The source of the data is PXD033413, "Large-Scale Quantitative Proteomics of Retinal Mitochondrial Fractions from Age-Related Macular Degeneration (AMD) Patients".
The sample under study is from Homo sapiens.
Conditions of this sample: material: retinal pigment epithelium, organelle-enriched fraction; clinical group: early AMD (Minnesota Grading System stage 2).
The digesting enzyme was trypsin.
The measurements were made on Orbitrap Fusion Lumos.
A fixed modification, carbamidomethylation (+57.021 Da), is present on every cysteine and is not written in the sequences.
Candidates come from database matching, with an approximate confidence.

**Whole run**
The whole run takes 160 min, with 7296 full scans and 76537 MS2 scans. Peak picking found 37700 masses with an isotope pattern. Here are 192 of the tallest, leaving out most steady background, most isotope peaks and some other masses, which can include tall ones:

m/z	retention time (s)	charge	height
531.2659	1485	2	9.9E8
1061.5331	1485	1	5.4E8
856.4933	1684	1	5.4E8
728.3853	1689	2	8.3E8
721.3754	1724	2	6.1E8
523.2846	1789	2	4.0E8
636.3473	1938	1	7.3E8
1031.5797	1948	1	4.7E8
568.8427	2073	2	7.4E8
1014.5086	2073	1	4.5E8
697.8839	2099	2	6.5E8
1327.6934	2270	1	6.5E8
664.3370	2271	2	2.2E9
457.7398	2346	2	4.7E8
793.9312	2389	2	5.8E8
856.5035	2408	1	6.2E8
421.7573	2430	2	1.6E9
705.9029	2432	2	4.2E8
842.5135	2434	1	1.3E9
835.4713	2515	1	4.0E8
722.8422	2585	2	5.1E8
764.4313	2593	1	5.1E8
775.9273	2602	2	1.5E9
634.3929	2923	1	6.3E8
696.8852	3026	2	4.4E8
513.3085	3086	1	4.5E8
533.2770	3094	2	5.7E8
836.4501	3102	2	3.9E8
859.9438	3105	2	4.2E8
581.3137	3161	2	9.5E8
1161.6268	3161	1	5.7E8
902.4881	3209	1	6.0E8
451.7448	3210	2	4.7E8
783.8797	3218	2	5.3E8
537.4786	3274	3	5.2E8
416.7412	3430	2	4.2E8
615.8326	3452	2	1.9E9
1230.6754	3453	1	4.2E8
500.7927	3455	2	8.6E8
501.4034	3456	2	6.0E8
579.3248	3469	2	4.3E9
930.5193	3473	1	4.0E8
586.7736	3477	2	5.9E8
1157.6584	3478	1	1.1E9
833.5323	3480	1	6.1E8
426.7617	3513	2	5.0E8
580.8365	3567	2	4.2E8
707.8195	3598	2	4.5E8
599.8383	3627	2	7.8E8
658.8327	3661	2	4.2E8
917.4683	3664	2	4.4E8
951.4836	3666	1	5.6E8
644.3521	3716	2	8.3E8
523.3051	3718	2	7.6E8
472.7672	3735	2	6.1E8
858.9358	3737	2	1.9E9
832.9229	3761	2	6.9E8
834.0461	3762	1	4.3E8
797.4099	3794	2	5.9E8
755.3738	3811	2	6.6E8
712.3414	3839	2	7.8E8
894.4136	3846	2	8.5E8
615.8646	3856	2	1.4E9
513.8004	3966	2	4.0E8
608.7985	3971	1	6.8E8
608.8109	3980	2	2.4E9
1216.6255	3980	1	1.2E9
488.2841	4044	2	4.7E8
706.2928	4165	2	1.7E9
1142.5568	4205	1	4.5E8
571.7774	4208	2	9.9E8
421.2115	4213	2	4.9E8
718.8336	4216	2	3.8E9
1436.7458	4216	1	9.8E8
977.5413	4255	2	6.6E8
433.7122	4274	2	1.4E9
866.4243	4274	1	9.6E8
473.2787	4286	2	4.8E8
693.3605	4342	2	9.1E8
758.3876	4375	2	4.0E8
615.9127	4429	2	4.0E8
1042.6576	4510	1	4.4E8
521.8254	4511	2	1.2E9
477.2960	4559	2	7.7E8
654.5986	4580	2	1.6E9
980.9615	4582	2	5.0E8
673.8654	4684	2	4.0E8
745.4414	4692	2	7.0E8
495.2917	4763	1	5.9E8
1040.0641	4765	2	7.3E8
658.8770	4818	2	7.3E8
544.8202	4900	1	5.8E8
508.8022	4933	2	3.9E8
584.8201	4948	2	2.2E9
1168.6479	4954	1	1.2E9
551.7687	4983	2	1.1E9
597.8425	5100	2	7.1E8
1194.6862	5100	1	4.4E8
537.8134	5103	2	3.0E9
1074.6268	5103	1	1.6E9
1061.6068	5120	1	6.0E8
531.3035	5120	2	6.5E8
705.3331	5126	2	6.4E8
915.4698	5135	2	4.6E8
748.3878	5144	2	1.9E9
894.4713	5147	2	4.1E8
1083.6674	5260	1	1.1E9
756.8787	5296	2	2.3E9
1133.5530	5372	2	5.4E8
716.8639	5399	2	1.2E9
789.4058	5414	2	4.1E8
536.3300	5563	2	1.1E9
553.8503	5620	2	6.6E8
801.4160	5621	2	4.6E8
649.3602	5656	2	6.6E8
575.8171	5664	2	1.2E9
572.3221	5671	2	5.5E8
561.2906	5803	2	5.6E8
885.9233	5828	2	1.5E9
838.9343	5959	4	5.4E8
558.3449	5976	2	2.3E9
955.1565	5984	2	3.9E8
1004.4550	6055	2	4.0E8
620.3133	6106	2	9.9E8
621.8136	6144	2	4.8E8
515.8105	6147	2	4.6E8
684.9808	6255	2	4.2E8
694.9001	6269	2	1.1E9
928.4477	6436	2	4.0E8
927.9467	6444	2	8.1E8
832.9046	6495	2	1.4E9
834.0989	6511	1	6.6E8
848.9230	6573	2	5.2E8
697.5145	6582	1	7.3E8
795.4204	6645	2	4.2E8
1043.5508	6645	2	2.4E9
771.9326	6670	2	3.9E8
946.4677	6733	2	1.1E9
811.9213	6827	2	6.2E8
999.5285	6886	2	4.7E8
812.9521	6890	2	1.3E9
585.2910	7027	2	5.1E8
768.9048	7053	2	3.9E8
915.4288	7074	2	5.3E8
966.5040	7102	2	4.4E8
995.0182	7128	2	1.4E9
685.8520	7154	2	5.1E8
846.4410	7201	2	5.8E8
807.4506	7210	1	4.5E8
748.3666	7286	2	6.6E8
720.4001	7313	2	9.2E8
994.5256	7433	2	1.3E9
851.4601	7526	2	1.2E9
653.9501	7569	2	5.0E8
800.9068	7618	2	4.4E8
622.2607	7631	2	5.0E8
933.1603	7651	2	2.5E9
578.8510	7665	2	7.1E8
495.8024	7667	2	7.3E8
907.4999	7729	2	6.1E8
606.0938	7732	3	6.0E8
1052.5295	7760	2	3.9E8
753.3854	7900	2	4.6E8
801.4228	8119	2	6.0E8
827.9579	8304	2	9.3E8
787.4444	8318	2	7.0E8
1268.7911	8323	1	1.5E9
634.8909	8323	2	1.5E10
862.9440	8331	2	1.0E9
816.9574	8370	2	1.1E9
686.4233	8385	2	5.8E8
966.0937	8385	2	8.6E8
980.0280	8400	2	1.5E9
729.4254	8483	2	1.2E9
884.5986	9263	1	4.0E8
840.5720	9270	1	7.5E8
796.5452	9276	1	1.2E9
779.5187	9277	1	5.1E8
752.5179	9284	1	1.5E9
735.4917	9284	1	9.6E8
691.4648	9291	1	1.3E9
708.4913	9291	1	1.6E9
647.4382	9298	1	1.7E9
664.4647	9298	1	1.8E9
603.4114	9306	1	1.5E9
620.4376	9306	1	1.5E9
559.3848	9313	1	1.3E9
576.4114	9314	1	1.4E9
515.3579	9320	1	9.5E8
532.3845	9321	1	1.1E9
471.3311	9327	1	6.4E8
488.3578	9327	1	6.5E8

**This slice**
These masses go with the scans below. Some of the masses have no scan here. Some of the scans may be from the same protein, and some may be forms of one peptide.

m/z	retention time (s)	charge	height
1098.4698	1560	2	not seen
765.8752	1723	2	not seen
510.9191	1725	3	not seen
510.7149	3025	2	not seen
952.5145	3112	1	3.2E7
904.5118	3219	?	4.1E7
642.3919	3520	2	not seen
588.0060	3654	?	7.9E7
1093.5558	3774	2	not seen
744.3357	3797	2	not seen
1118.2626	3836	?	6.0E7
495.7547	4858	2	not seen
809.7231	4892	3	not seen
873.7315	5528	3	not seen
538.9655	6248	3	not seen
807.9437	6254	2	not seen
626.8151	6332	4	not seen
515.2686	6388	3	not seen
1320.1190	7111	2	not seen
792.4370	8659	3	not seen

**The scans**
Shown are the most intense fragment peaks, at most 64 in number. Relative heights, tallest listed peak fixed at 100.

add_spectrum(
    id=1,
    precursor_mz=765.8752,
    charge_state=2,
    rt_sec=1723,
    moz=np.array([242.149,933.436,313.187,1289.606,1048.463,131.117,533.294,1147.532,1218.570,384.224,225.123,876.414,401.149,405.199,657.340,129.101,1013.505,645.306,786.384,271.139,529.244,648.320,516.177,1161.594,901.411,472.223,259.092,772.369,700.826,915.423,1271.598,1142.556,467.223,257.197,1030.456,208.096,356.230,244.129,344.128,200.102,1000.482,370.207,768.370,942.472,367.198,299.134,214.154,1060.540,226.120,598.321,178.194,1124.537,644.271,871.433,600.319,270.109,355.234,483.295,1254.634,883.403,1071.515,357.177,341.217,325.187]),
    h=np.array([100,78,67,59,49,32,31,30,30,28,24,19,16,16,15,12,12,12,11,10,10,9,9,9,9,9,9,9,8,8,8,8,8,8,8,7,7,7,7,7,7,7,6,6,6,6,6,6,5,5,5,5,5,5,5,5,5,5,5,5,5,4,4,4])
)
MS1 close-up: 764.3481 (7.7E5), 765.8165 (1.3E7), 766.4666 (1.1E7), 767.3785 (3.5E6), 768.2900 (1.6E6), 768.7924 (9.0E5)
Assignments: 405.199 -> y3; 533.294 -> y4; 648.320 -> y5; 876.414 -> y7; 933.436 -> y8; 467.223 -> y8++; 1048.463 -> y9; 1147.532 -> y10; 1218.570 -> y11; 1289.606 -> y12; 645.306 -> y12++; 242.149 -> b2; 313.187 -> b3; 384.224 -> b4; 483.295 -> b5; 598.321 -> b6; 259.092 -> y2-H2O; 915.423 -> y8-H2O; 1030.456 -> y9-H2O; 1271.598 -> y12-H2O; 700.826 -> y13-NH3++; 225.123 -> b2-NH3; 367.198 -> b4-NH3; 214.154 -> a2; 356.230 -> a4; 200.102 -> internal QA; 244.129 -> internal DK; 257.197 -> internal KK; 270.109 -> internal DGP; 271.139 -> internal QAA; 344.128 -> internal PMD; 357.177 -> internal AAVD; 370.207 -> internal QAAV; 401.149 -> internal DGPM; 472.223 -> internal PMDK; 600.319 -> internal PMDKK
What it could be: {"LQAAVDGPMDKKEE": "confident"}

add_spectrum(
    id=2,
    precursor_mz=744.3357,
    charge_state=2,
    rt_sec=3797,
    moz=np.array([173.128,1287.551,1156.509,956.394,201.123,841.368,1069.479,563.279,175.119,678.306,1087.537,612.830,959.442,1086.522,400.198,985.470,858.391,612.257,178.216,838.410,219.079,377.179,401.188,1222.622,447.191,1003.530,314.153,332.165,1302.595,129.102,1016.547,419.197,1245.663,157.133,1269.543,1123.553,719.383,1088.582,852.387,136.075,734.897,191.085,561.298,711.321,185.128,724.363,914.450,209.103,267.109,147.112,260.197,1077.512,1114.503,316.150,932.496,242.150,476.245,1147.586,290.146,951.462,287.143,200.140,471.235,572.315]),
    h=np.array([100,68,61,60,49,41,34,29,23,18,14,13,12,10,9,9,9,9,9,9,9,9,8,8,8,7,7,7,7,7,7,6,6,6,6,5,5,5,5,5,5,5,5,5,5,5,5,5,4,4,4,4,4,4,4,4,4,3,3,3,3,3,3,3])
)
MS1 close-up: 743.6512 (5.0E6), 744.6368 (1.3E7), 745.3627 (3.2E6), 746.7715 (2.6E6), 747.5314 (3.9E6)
Assignments: 175.119 -> y1; 290.146 -> y2; 377.179 -> y3; 476.245 -> y4; 563.279 -> y5; 678.306 -> y6; 841.368 -> y7; 956.394 -> y8; 1069.479 -> y9; 1156.509 -> y10; 1287.551 -> y11; 201.123 -> b2; 332.165 -> b3; 419.197 -> b4; 1269.543 -> y11-H2O; 314.153 -> b3-H2O; 401.188 -> b4-H2O; 173.128 -> a2; 191.085 -> internal MS-CO; 219.079 -> internal MS; 316.150 -> internal SLD; 447.191 -> internal MSLD; 136.075 -> Y immonium
What it could be: {"TVMSLDYDSVSDR": "confident"}

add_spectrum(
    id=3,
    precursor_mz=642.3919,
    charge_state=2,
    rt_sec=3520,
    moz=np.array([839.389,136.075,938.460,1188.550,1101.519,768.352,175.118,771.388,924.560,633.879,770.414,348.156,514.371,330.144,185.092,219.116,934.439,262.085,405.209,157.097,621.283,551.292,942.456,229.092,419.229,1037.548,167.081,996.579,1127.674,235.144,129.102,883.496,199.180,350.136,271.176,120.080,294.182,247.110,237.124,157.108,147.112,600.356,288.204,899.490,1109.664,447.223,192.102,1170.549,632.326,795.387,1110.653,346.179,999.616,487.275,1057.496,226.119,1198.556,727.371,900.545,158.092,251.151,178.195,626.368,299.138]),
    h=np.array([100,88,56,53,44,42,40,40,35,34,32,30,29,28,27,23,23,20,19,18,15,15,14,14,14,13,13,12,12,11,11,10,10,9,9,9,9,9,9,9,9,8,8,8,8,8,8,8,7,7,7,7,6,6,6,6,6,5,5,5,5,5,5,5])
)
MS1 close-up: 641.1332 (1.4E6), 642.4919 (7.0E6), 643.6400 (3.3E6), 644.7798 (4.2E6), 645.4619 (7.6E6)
Assignments: 175.118 -> y1; 288.204 -> y2; 514.371 -> y4; 900.545 -> y8; 999.616 -> y9; 1127.674 -> y10; 770.414 -> b7; 883.496 -> b8; 996.579 -> b9; 1109.664 -> b10; 157.108 -> y1-H2O; 158.092 -> y1-NH3; 271.176 -> y2-NH3; 1110.653 -> y10-NH3; 633.879 -> prec-NH3++
What it could be: {"RQVIASDLIIR": "confident"}

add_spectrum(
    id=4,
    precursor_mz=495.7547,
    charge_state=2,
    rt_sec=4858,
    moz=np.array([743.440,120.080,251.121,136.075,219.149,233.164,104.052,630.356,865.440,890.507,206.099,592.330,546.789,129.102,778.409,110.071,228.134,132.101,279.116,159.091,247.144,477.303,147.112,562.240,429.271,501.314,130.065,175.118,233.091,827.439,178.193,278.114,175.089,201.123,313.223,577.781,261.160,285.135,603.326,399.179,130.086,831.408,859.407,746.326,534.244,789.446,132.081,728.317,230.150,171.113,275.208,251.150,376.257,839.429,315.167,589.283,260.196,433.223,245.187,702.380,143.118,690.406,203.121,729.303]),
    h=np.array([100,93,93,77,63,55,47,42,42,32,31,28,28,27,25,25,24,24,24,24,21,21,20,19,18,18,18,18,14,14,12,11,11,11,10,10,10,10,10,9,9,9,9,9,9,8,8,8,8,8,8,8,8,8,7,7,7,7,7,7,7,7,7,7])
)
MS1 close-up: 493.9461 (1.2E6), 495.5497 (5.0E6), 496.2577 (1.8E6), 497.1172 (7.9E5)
Assignments: 132.101 -> y1; 245.187 -> y2; 429.271 -> y4; 827.439 -> y7; 278.114 -> b2; 562.240 -> b4; 746.326 -> b6; 859.407 -> b7; 728.317 -> b6-H2O; 729.303 -> b6-NH3; 534.244 -> a4; 399.179 -> internal NFH; 110.071 -> H immonium; 120.080 -> F immonium; 136.075 -> Y immonium
What it could be: {"YNFHPSLL": "confident"}
Apparently also in the isolation window: MFIGGLSWDTTKK (3+), giving 147.112 -> y1; 275.208 -> y2; 279.116 -> b2; 376.257 -> y3; 477.303 -> y4; 592.330 -> y5; 778.409 -> y6; 865.440 -> y7

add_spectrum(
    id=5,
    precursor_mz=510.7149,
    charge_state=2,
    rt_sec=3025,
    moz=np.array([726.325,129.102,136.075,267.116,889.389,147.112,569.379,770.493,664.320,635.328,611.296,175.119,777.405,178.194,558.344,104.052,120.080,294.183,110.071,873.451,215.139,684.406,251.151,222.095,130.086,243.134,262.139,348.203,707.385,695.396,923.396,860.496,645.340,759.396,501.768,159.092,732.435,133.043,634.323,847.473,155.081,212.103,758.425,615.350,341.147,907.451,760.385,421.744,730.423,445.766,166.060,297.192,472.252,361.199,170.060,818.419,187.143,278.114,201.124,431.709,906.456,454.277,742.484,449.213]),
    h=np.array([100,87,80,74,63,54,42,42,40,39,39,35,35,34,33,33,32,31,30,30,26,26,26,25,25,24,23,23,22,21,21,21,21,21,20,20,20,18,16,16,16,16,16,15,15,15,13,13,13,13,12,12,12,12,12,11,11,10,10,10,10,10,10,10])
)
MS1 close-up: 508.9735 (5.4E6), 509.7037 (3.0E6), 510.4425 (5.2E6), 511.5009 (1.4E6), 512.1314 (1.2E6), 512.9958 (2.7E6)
Assignments: 175.119 -> y1; 361.199 -> y2; 611.296 -> y4; 726.325 -> y5; 889.389 -> y6; 267.116 -> a2; 104.052 -> M immonium; 136.075 -> Y immonium; 159.092 -> W immonium
What it could be: {"MYDSYWR": "confident"}

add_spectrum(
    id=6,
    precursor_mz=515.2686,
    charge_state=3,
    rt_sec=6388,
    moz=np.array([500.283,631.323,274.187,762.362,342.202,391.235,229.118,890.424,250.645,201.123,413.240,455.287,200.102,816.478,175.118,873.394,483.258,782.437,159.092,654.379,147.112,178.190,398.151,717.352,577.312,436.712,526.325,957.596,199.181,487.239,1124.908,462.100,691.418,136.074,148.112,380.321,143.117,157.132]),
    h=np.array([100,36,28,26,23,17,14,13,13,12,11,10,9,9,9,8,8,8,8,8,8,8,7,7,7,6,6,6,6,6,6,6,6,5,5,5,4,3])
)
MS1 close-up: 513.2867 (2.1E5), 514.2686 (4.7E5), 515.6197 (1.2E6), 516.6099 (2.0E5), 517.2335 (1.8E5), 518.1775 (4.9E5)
Assignments: 175.118 -> y1; 274.187 -> y2; 500.283 -> y4; 250.645 -> y4++; 631.323 -> y5; 762.362 -> y6; 890.424 -> y7; 229.118 -> b2; 342.202 -> b3; 455.287 -> b4; 526.325 -> b5; 654.379 -> b6; 782.437 -> b7; 483.258 -> y4-NH3; 873.394 -> y7-NH3; 436.712 -> y7-H2O++; 201.123 -> a2; 200.102 -> internal AQ; 413.240 -> internal DLIA
What it could be: {"LDLIAQQMMPEVR": "confident"}

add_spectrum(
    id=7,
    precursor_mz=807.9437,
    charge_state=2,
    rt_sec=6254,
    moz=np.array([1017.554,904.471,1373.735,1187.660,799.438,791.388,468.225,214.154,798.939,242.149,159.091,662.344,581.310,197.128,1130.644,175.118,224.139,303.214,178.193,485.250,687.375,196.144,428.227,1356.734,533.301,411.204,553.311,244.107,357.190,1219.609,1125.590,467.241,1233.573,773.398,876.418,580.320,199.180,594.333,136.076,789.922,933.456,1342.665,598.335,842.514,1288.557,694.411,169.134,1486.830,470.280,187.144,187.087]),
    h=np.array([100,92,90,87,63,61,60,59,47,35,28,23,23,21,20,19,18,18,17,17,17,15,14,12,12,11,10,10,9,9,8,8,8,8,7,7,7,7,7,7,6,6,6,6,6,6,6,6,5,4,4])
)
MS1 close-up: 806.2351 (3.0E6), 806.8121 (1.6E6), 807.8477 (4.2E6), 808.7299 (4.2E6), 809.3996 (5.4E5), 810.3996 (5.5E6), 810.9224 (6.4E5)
Assignments: 175.118 -> y1; 303.214 -> y2; 533.301 -> y4; 662.344 -> y5; 791.388 -> y6; 904.471 -> y7; 1017.554 -> y8; 1130.644 -> y9; 1187.660 -> y10; 594.333 -> y10++; 1373.735 -> y11; 687.375 -> y11++; 1486.830 -> y12; 242.149 -> b2; 428.227 -> b3; 485.250 -> b4; 598.335 -> b5; 224.139 -> b2-H2O; 411.204 -> b3-NH3; 467.241 -> b4-H2O; 468.225 -> b4-NH3; 580.320 -> b5-H2O; 581.310 -> b5-NH3; 214.154 -> a2; 798.939 -> prec-H2O++; 799.438 -> prec-NH3++; 244.107 -> internal WG; 357.190 -> internal LWG; 159.091 -> W immonium
What it could be: {"QLWGLLIEETEKR": "confident"}

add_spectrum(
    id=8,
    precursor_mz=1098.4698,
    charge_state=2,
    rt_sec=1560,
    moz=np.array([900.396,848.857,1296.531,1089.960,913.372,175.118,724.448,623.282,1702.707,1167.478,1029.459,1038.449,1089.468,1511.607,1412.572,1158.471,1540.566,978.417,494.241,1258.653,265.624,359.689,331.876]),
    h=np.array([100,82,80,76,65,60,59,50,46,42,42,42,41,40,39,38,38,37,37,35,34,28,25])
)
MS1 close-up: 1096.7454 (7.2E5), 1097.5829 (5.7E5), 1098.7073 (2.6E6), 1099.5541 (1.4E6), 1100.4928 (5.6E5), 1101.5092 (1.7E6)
Assignments: 175.118 -> y1; 494.241 -> y4; 623.282 -> y5; 1038.449 -> y9; 1167.478 -> y10; 1296.531 -> y11; 848.857 -> y14++; 913.372 -> y15++; 900.396 -> b7; 1029.459 -> b8; 1158.471 -> b9; 1702.707 -> b14; 1089.468 -> prec-H2O++; 1089.960 -> prec-NH3++
What it could be: {"LQEEREDEEASQEEMSTR": "probable"}

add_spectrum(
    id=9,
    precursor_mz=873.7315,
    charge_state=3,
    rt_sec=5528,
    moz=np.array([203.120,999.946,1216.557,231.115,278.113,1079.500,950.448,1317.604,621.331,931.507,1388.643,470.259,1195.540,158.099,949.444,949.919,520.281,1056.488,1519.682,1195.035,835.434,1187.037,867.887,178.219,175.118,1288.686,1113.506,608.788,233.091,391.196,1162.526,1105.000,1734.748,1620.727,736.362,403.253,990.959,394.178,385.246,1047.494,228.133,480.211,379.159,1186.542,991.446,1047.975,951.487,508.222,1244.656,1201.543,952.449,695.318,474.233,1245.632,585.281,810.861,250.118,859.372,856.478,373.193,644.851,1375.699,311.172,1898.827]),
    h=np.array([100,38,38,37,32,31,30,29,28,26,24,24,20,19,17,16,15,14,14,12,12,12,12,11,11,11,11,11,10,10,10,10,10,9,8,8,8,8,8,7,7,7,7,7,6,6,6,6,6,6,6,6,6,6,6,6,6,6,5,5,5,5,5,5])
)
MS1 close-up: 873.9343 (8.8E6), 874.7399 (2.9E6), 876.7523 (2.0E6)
Assignments: 175.118 -> y1; 621.331 -> y5; 311.172 -> y5++; 736.362 -> y6; 835.434 -> y7; 950.448 -> y8; 1079.500 -> y9; 1216.557 -> y10; 608.788 -> y10++; 1317.604 -> y11; 1388.643 -> y12; 1519.682 -> y13; 1620.727 -> y14; 810.861 -> y14++; 867.887 -> y15++; 1056.488 -> y18++; 1113.506 -> y19++; 1195.035 -> y20++; 231.115 -> b2; 394.178 -> b3; 508.222 -> b4; 859.372 -> y15-NH3++; 1047.975 -> y18-NH3++; 1105.000 -> y19-NH3++; 203.120 -> a2; 228.133 -> internal NL; 250.118 -> internal YN-CO; 278.113 -> internal YN; 379.159 -> internal TYN; 391.196 -> internal YNL; 1195.540 -> y20++ isotope
What it could be: {"MVYNLTYNTMATHEDVDTTMLR": "confident"}

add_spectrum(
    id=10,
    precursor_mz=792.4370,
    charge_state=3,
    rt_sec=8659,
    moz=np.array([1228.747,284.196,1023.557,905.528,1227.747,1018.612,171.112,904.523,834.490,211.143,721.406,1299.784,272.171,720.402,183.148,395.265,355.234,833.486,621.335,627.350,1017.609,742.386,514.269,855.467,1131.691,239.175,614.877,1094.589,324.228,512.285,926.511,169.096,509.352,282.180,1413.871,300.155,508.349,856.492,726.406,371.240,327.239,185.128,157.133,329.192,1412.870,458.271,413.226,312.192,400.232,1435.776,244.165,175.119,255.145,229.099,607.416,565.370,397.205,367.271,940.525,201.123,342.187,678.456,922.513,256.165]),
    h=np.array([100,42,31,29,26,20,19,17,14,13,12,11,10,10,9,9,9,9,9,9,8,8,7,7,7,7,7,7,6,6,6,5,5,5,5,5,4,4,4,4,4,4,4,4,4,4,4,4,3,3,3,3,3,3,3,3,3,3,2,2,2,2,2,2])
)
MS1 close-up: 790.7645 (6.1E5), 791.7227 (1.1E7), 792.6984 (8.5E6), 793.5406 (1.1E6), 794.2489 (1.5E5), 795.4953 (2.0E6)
Assignments: 175.119 -> y1; 329.192 -> y3; 400.232 -> y4; 514.269 -> y5; 627.350 -> y6; 742.386 -> y7; 855.467 -> y8; 926.511 -> y9; 1023.557 -> y10; 512.285 -> y10++; 1094.589 -> y11; 1435.776 -> y14; 185.128 -> b2; 300.155 -> b3; 726.406 -> b7; 940.525 -> b9; 922.513 -> b9-H2O; 157.133 -> a2
What it could be: {"ALDLDVVLTPMLAPALDLNAPGR": "probable"}
Apparently also in the isolation window: AVLAPLIALVYSVPR (2+), giving 171.112 -> b2; 272.171 -> y2; 284.196 -> b3; 355.234 -> b4; 371.240 -> y3; 458.271 -> y4; 565.370 -> b6; 621.335 -> y5; 678.456 -> b7; 720.402 -> y6; 833.486 -> y7; 904.523 -> y8; 1017.609 -> y9; 1227.747 -> y11

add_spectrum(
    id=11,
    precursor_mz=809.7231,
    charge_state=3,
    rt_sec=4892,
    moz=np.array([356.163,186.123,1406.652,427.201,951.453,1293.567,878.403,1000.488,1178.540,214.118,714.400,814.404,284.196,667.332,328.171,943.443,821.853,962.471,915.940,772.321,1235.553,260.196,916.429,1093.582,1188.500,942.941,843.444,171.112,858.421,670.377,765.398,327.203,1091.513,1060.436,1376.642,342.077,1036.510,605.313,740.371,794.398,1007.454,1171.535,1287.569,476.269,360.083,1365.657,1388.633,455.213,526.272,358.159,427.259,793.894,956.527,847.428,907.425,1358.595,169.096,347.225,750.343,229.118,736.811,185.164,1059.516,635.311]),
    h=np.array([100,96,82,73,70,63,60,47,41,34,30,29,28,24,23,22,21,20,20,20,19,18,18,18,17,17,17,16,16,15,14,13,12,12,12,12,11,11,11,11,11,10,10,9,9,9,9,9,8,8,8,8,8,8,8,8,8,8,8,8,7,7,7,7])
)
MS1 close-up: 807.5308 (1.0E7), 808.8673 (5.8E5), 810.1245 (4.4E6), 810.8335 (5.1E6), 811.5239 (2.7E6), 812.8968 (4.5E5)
Assignments: 260.196 -> y2; 714.400 -> y6; 843.444 -> y7; 956.527 -> y8; 1093.582 -> y9; 793.894 -> y13++; 858.421 -> y14++; 915.940 -> y15++; 951.453 -> y16++; 1036.510 -> y18++; 356.163 -> b3; 427.201 -> b4; 526.272 -> b5; 907.425 -> y15-NH3++; 942.941 -> y16-NH3++; 328.171 -> a3; 284.196 -> internal IAV; 358.159 -> internal EEV; 455.213 -> internal PEEV; 794.398 -> y13++ isotope; 943.443 -> y16-NH3++ isotope
What it could be: {"[-17.0265]-QMIAVADENQNHHLEPEEVLK": "confident"}
Apparently also in the isolation window: NVLDSEDEIEELSK (2+), giving 214.118 -> b2; 327.203 -> b3; 347.225 -> y3; 476.269 -> y4; 605.313 -> y5; 962.471 -> y8; 1091.513 -> y9; 1178.540 -> y10; 1293.567 -> y11; 1406.652 -> y12

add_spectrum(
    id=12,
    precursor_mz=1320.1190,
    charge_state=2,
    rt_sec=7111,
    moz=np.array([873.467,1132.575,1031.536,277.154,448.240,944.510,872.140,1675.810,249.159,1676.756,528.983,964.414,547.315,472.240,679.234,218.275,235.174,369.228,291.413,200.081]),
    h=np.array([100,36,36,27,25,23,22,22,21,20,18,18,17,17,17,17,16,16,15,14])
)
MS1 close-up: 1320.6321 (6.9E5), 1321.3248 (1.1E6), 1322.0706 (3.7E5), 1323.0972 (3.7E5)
Assignments: 448.240 -> y4; 547.315 -> y5; 873.467 -> y9; 944.510 -> y10; 1031.536 -> y11; 1132.575 -> y12; 1675.810 -> y16; 277.154 -> b2; 964.414 -> b9; 249.159 -> a2
What it could be: {"YILN[+0.9840]GGSEEWEDLTSAPSAAVTAEK": "probable"}

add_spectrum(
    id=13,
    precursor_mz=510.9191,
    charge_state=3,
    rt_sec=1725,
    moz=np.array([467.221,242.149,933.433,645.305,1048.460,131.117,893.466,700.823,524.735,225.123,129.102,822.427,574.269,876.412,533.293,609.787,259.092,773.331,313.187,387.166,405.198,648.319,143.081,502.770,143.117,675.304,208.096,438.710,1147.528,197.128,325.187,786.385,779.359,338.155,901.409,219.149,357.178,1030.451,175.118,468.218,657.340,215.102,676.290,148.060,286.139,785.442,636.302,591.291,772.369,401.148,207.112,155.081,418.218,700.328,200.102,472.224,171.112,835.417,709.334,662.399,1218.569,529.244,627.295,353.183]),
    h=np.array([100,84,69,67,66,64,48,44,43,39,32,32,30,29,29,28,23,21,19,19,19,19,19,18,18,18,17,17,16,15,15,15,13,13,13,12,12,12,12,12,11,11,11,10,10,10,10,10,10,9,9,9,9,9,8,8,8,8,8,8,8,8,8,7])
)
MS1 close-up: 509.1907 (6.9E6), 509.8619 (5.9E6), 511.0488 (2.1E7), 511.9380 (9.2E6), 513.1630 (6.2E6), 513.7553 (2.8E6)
The same neutral mass as scan 1, in a different charge state and at about the same time. Recurring here: scan 1's y5, y7, y8, y8++, y9, y10, y11 and y12++.
Assignments: 148.060 -> y1; 405.198 -> y3; 533.293 -> y4; 648.319 -> y5; 779.359 -> y6; 876.412 -> y7; 438.710 -> y7++; 933.433 -> y8; 467.221 -> y8++; 1048.460 -> y9; 524.735 -> y9++; 1147.528 -> y10; 574.269 -> y10++; 1218.569 -> y11; 609.787 -> y11++; 645.305 -> y12++; 709.334 -> y13++; 242.149 -> b2; 313.187 -> b3; 259.092 -> y2-H2O; 1030.451 -> y9-H2O; 636.302 -> y12-H2O++; 700.328 -> y13-H2O++; 700.823 -> y13-NH3++; 225.123 -> b2-NH3; 143.081 -> internal AA; 143.117 -> internal AV-CO; 155.081 -> internal GP; 171.112 -> internal AV; 200.102 -> internal QA; 215.102 -> internal VD; 286.139 -> internal AVD; 357.178 -> internal AAVD; 401.148 -> internal DGPM; 472.224 -> internal PMDK
What it could be: {"LQAAVDGPMDKKEE": "confident"}

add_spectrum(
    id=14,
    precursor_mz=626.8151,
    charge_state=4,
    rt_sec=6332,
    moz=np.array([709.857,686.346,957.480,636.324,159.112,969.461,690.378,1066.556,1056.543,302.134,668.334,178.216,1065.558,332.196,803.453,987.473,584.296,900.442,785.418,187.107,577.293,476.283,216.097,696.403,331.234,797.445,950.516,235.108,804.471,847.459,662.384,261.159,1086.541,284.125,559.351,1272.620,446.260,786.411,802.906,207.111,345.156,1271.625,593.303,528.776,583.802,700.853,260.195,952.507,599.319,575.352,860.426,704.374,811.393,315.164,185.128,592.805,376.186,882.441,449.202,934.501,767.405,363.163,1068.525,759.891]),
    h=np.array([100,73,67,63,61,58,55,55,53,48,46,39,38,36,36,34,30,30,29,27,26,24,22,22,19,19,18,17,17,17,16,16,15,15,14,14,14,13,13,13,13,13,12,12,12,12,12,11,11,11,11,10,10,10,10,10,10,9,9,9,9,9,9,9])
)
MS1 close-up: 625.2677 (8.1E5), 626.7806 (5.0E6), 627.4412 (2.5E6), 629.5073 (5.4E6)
Assignments: 260.195 -> y2; 331.234 -> y3; 446.260 -> y4; 559.351 -> y5; 696.403 -> y6; 797.445 -> y7; 957.480 -> y8; 1056.543 -> y9; 528.776 -> y9++; 592.805 -> y10++; 1271.625 -> y11; 636.324 -> y11++; 709.857 -> y12++; 802.906 -> y14++; 860.426 -> y15++; 599.319 -> b6; 686.346 -> b7; 785.418 -> b8; 900.442 -> b9; 987.473 -> b10; 1086.541 -> b11; 583.802 -> y10-H2O++; 584.296 -> y10-NH3++; 700.853 -> y12-H2O++; 668.334 -> b7-H2O; 767.405 -> b8-H2O; 882.441 -> b9-H2O; 969.461 -> b10-H2O; 1068.525 -> b11-H2O; 159.112 -> internal SV-CO; 185.128 -> internal AL; 187.107 -> internal SV; 207.111 -> internal FS-CO; 216.097 -> internal SQ; 235.108 -> internal FS; 284.125 -> internal SVD-H2O; 302.134 -> internal SVD; 315.164 -> internal SQV; 345.156 -> internal FSQ-H2O; 363.163 -> internal FSQ; 449.202 -> internal DSVF; 593.303 -> y10++ isotope; 1272.620 -> y11 isotope
What it could be: {"KVNAEGSVDSVFSQVCTHLDALK": "confident"}

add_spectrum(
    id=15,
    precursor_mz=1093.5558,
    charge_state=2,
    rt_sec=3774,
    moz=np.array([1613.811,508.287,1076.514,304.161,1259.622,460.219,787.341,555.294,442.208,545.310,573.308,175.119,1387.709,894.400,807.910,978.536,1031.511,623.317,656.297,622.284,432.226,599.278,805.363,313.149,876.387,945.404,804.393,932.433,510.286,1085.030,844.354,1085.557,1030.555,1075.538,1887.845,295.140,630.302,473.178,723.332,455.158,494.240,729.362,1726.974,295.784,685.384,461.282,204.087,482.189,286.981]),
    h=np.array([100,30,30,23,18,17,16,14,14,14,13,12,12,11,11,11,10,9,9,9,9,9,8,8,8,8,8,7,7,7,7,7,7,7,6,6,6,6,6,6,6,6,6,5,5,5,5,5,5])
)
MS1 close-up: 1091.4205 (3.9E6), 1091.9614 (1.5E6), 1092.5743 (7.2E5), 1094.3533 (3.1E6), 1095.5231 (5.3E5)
Assignments: 175.119 -> y1; 304.161 -> y2; 804.393 -> y7; 932.433 -> y8; 1031.511 -> y9; 1259.622 -> y11; 1387.709 -> y12; 1613.811 -> y14; 313.149 -> b4; 460.219 -> b5; 573.308 -> b6; 295.140 -> b4-H2O; 442.208 -> b5-H2O; 555.294 -> b6-H2O; 432.226 -> a5; 545.310 -> a6; 1085.030 -> prec-NH3++
What it could be: {"GPSAFIPEKEVVQANTVDER": "confident"}

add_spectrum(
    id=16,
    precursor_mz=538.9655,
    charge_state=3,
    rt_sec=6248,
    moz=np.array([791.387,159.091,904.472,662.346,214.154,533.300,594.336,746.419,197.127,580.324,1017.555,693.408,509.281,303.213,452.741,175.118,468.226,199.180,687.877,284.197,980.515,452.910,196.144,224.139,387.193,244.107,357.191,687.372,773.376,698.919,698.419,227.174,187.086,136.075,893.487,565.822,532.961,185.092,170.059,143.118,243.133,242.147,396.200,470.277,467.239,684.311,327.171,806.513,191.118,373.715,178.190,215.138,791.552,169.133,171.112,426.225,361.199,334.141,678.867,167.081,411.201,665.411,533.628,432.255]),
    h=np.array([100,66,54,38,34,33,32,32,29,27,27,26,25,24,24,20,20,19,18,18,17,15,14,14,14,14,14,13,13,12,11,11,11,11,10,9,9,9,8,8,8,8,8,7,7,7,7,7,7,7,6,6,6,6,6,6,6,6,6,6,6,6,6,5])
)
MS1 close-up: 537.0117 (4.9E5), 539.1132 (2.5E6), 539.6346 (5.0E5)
The same neutral mass as scan 7, at another charge and at about the same time. The peaks in common include scan 7's y2, y4, y5, y6, y7, y8, y10++ and y11++.
Assignments: 175.118 -> y1; 303.213 -> y2; 432.255 -> y3; 533.300 -> y4; 662.346 -> y5; 791.387 -> y6; 396.200 -> y6++; 904.472 -> y7; 452.741 -> y7++; 1017.555 -> y8; 509.281 -> y8++; 565.822 -> y9++; 594.336 -> y10++; 687.372 -> y11++; 242.147 -> b2; 773.376 -> y6-H2O; 387.193 -> y6-H2O++; 224.139 -> b2-H2O; 411.201 -> b3-NH3; 467.239 -> b4-H2O; 468.226 -> b4-NH3; 580.324 -> b5-H2O; 693.408 -> b6-H2O; 214.154 -> a2; 532.961 -> prec-H2O+++; 143.118 -> internal GL-CO; 171.112 -> internal GL; 199.180 -> internal LL-CO; 215.138 -> internal IE-CO; 227.174 -> internal LL; 243.133 -> internal IE; 244.107 -> internal WG; 284.197 -> internal GLL; 357.191 -> internal LWG; 470.277 -> internal LWGL; 159.091 -> W immonium; 687.877 -> y11++ isotope
What it could be: {"QLWGLLIEETEKR": "confident"}

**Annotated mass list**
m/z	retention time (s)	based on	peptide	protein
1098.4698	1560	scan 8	LQEEREDEEASQEEMSTR	SESN3
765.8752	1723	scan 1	LQAAVDGPMDKKEE	BCAP31
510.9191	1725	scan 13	LQAAVDGPMDKKEE	BCAP31
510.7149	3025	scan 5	MYDSYWR	SESN3
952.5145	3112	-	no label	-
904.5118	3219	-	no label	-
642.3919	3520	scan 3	RQVIASDLIIR	LRP2
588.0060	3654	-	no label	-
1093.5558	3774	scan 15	GPSAFIPEKEVVQANTVDER	SESN3
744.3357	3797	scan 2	TVMSLDYDSVSDR	LRP2
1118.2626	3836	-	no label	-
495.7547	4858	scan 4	YNFHPSLL	PGAP4
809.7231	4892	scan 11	[-17.0265]-QMIAVADENQNHHLEPEEVLK	SDF4
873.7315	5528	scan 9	MVYNLTYNTMATHEDVDTTMLR	SESN3
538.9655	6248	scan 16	QLWGLLIEETEKR	SPTBN1
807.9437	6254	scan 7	QLWGLLIEETEKR	SPTBN1
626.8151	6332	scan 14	KVNAEGSVDSVFSQVCTHLDALK	AK1
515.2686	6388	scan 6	LDLIAQQMMPEVR	ATP6V1E1
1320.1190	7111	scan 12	YILN[+0.9840]GGSEEWEDLTSAPSAAVTAEK	MERTK
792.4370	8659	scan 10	ALDLDVVLTPMLAPALDLNAPGR	FAAH

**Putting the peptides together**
- Scans 2 and 3: 2 peptides of Low-density lipoprotein receptor-related protein 2 (LRP2, P98164). These scans cover residues 1633-1643 and 2420-2432 of its 4655 residues.
- Scans 5, 8, 9 and 15: 4 peptides of Sestrin-3 (SESN3, P58005). These scans cover residues 39-58, 272-289, 381-402 and 451-457 of its 492 residues.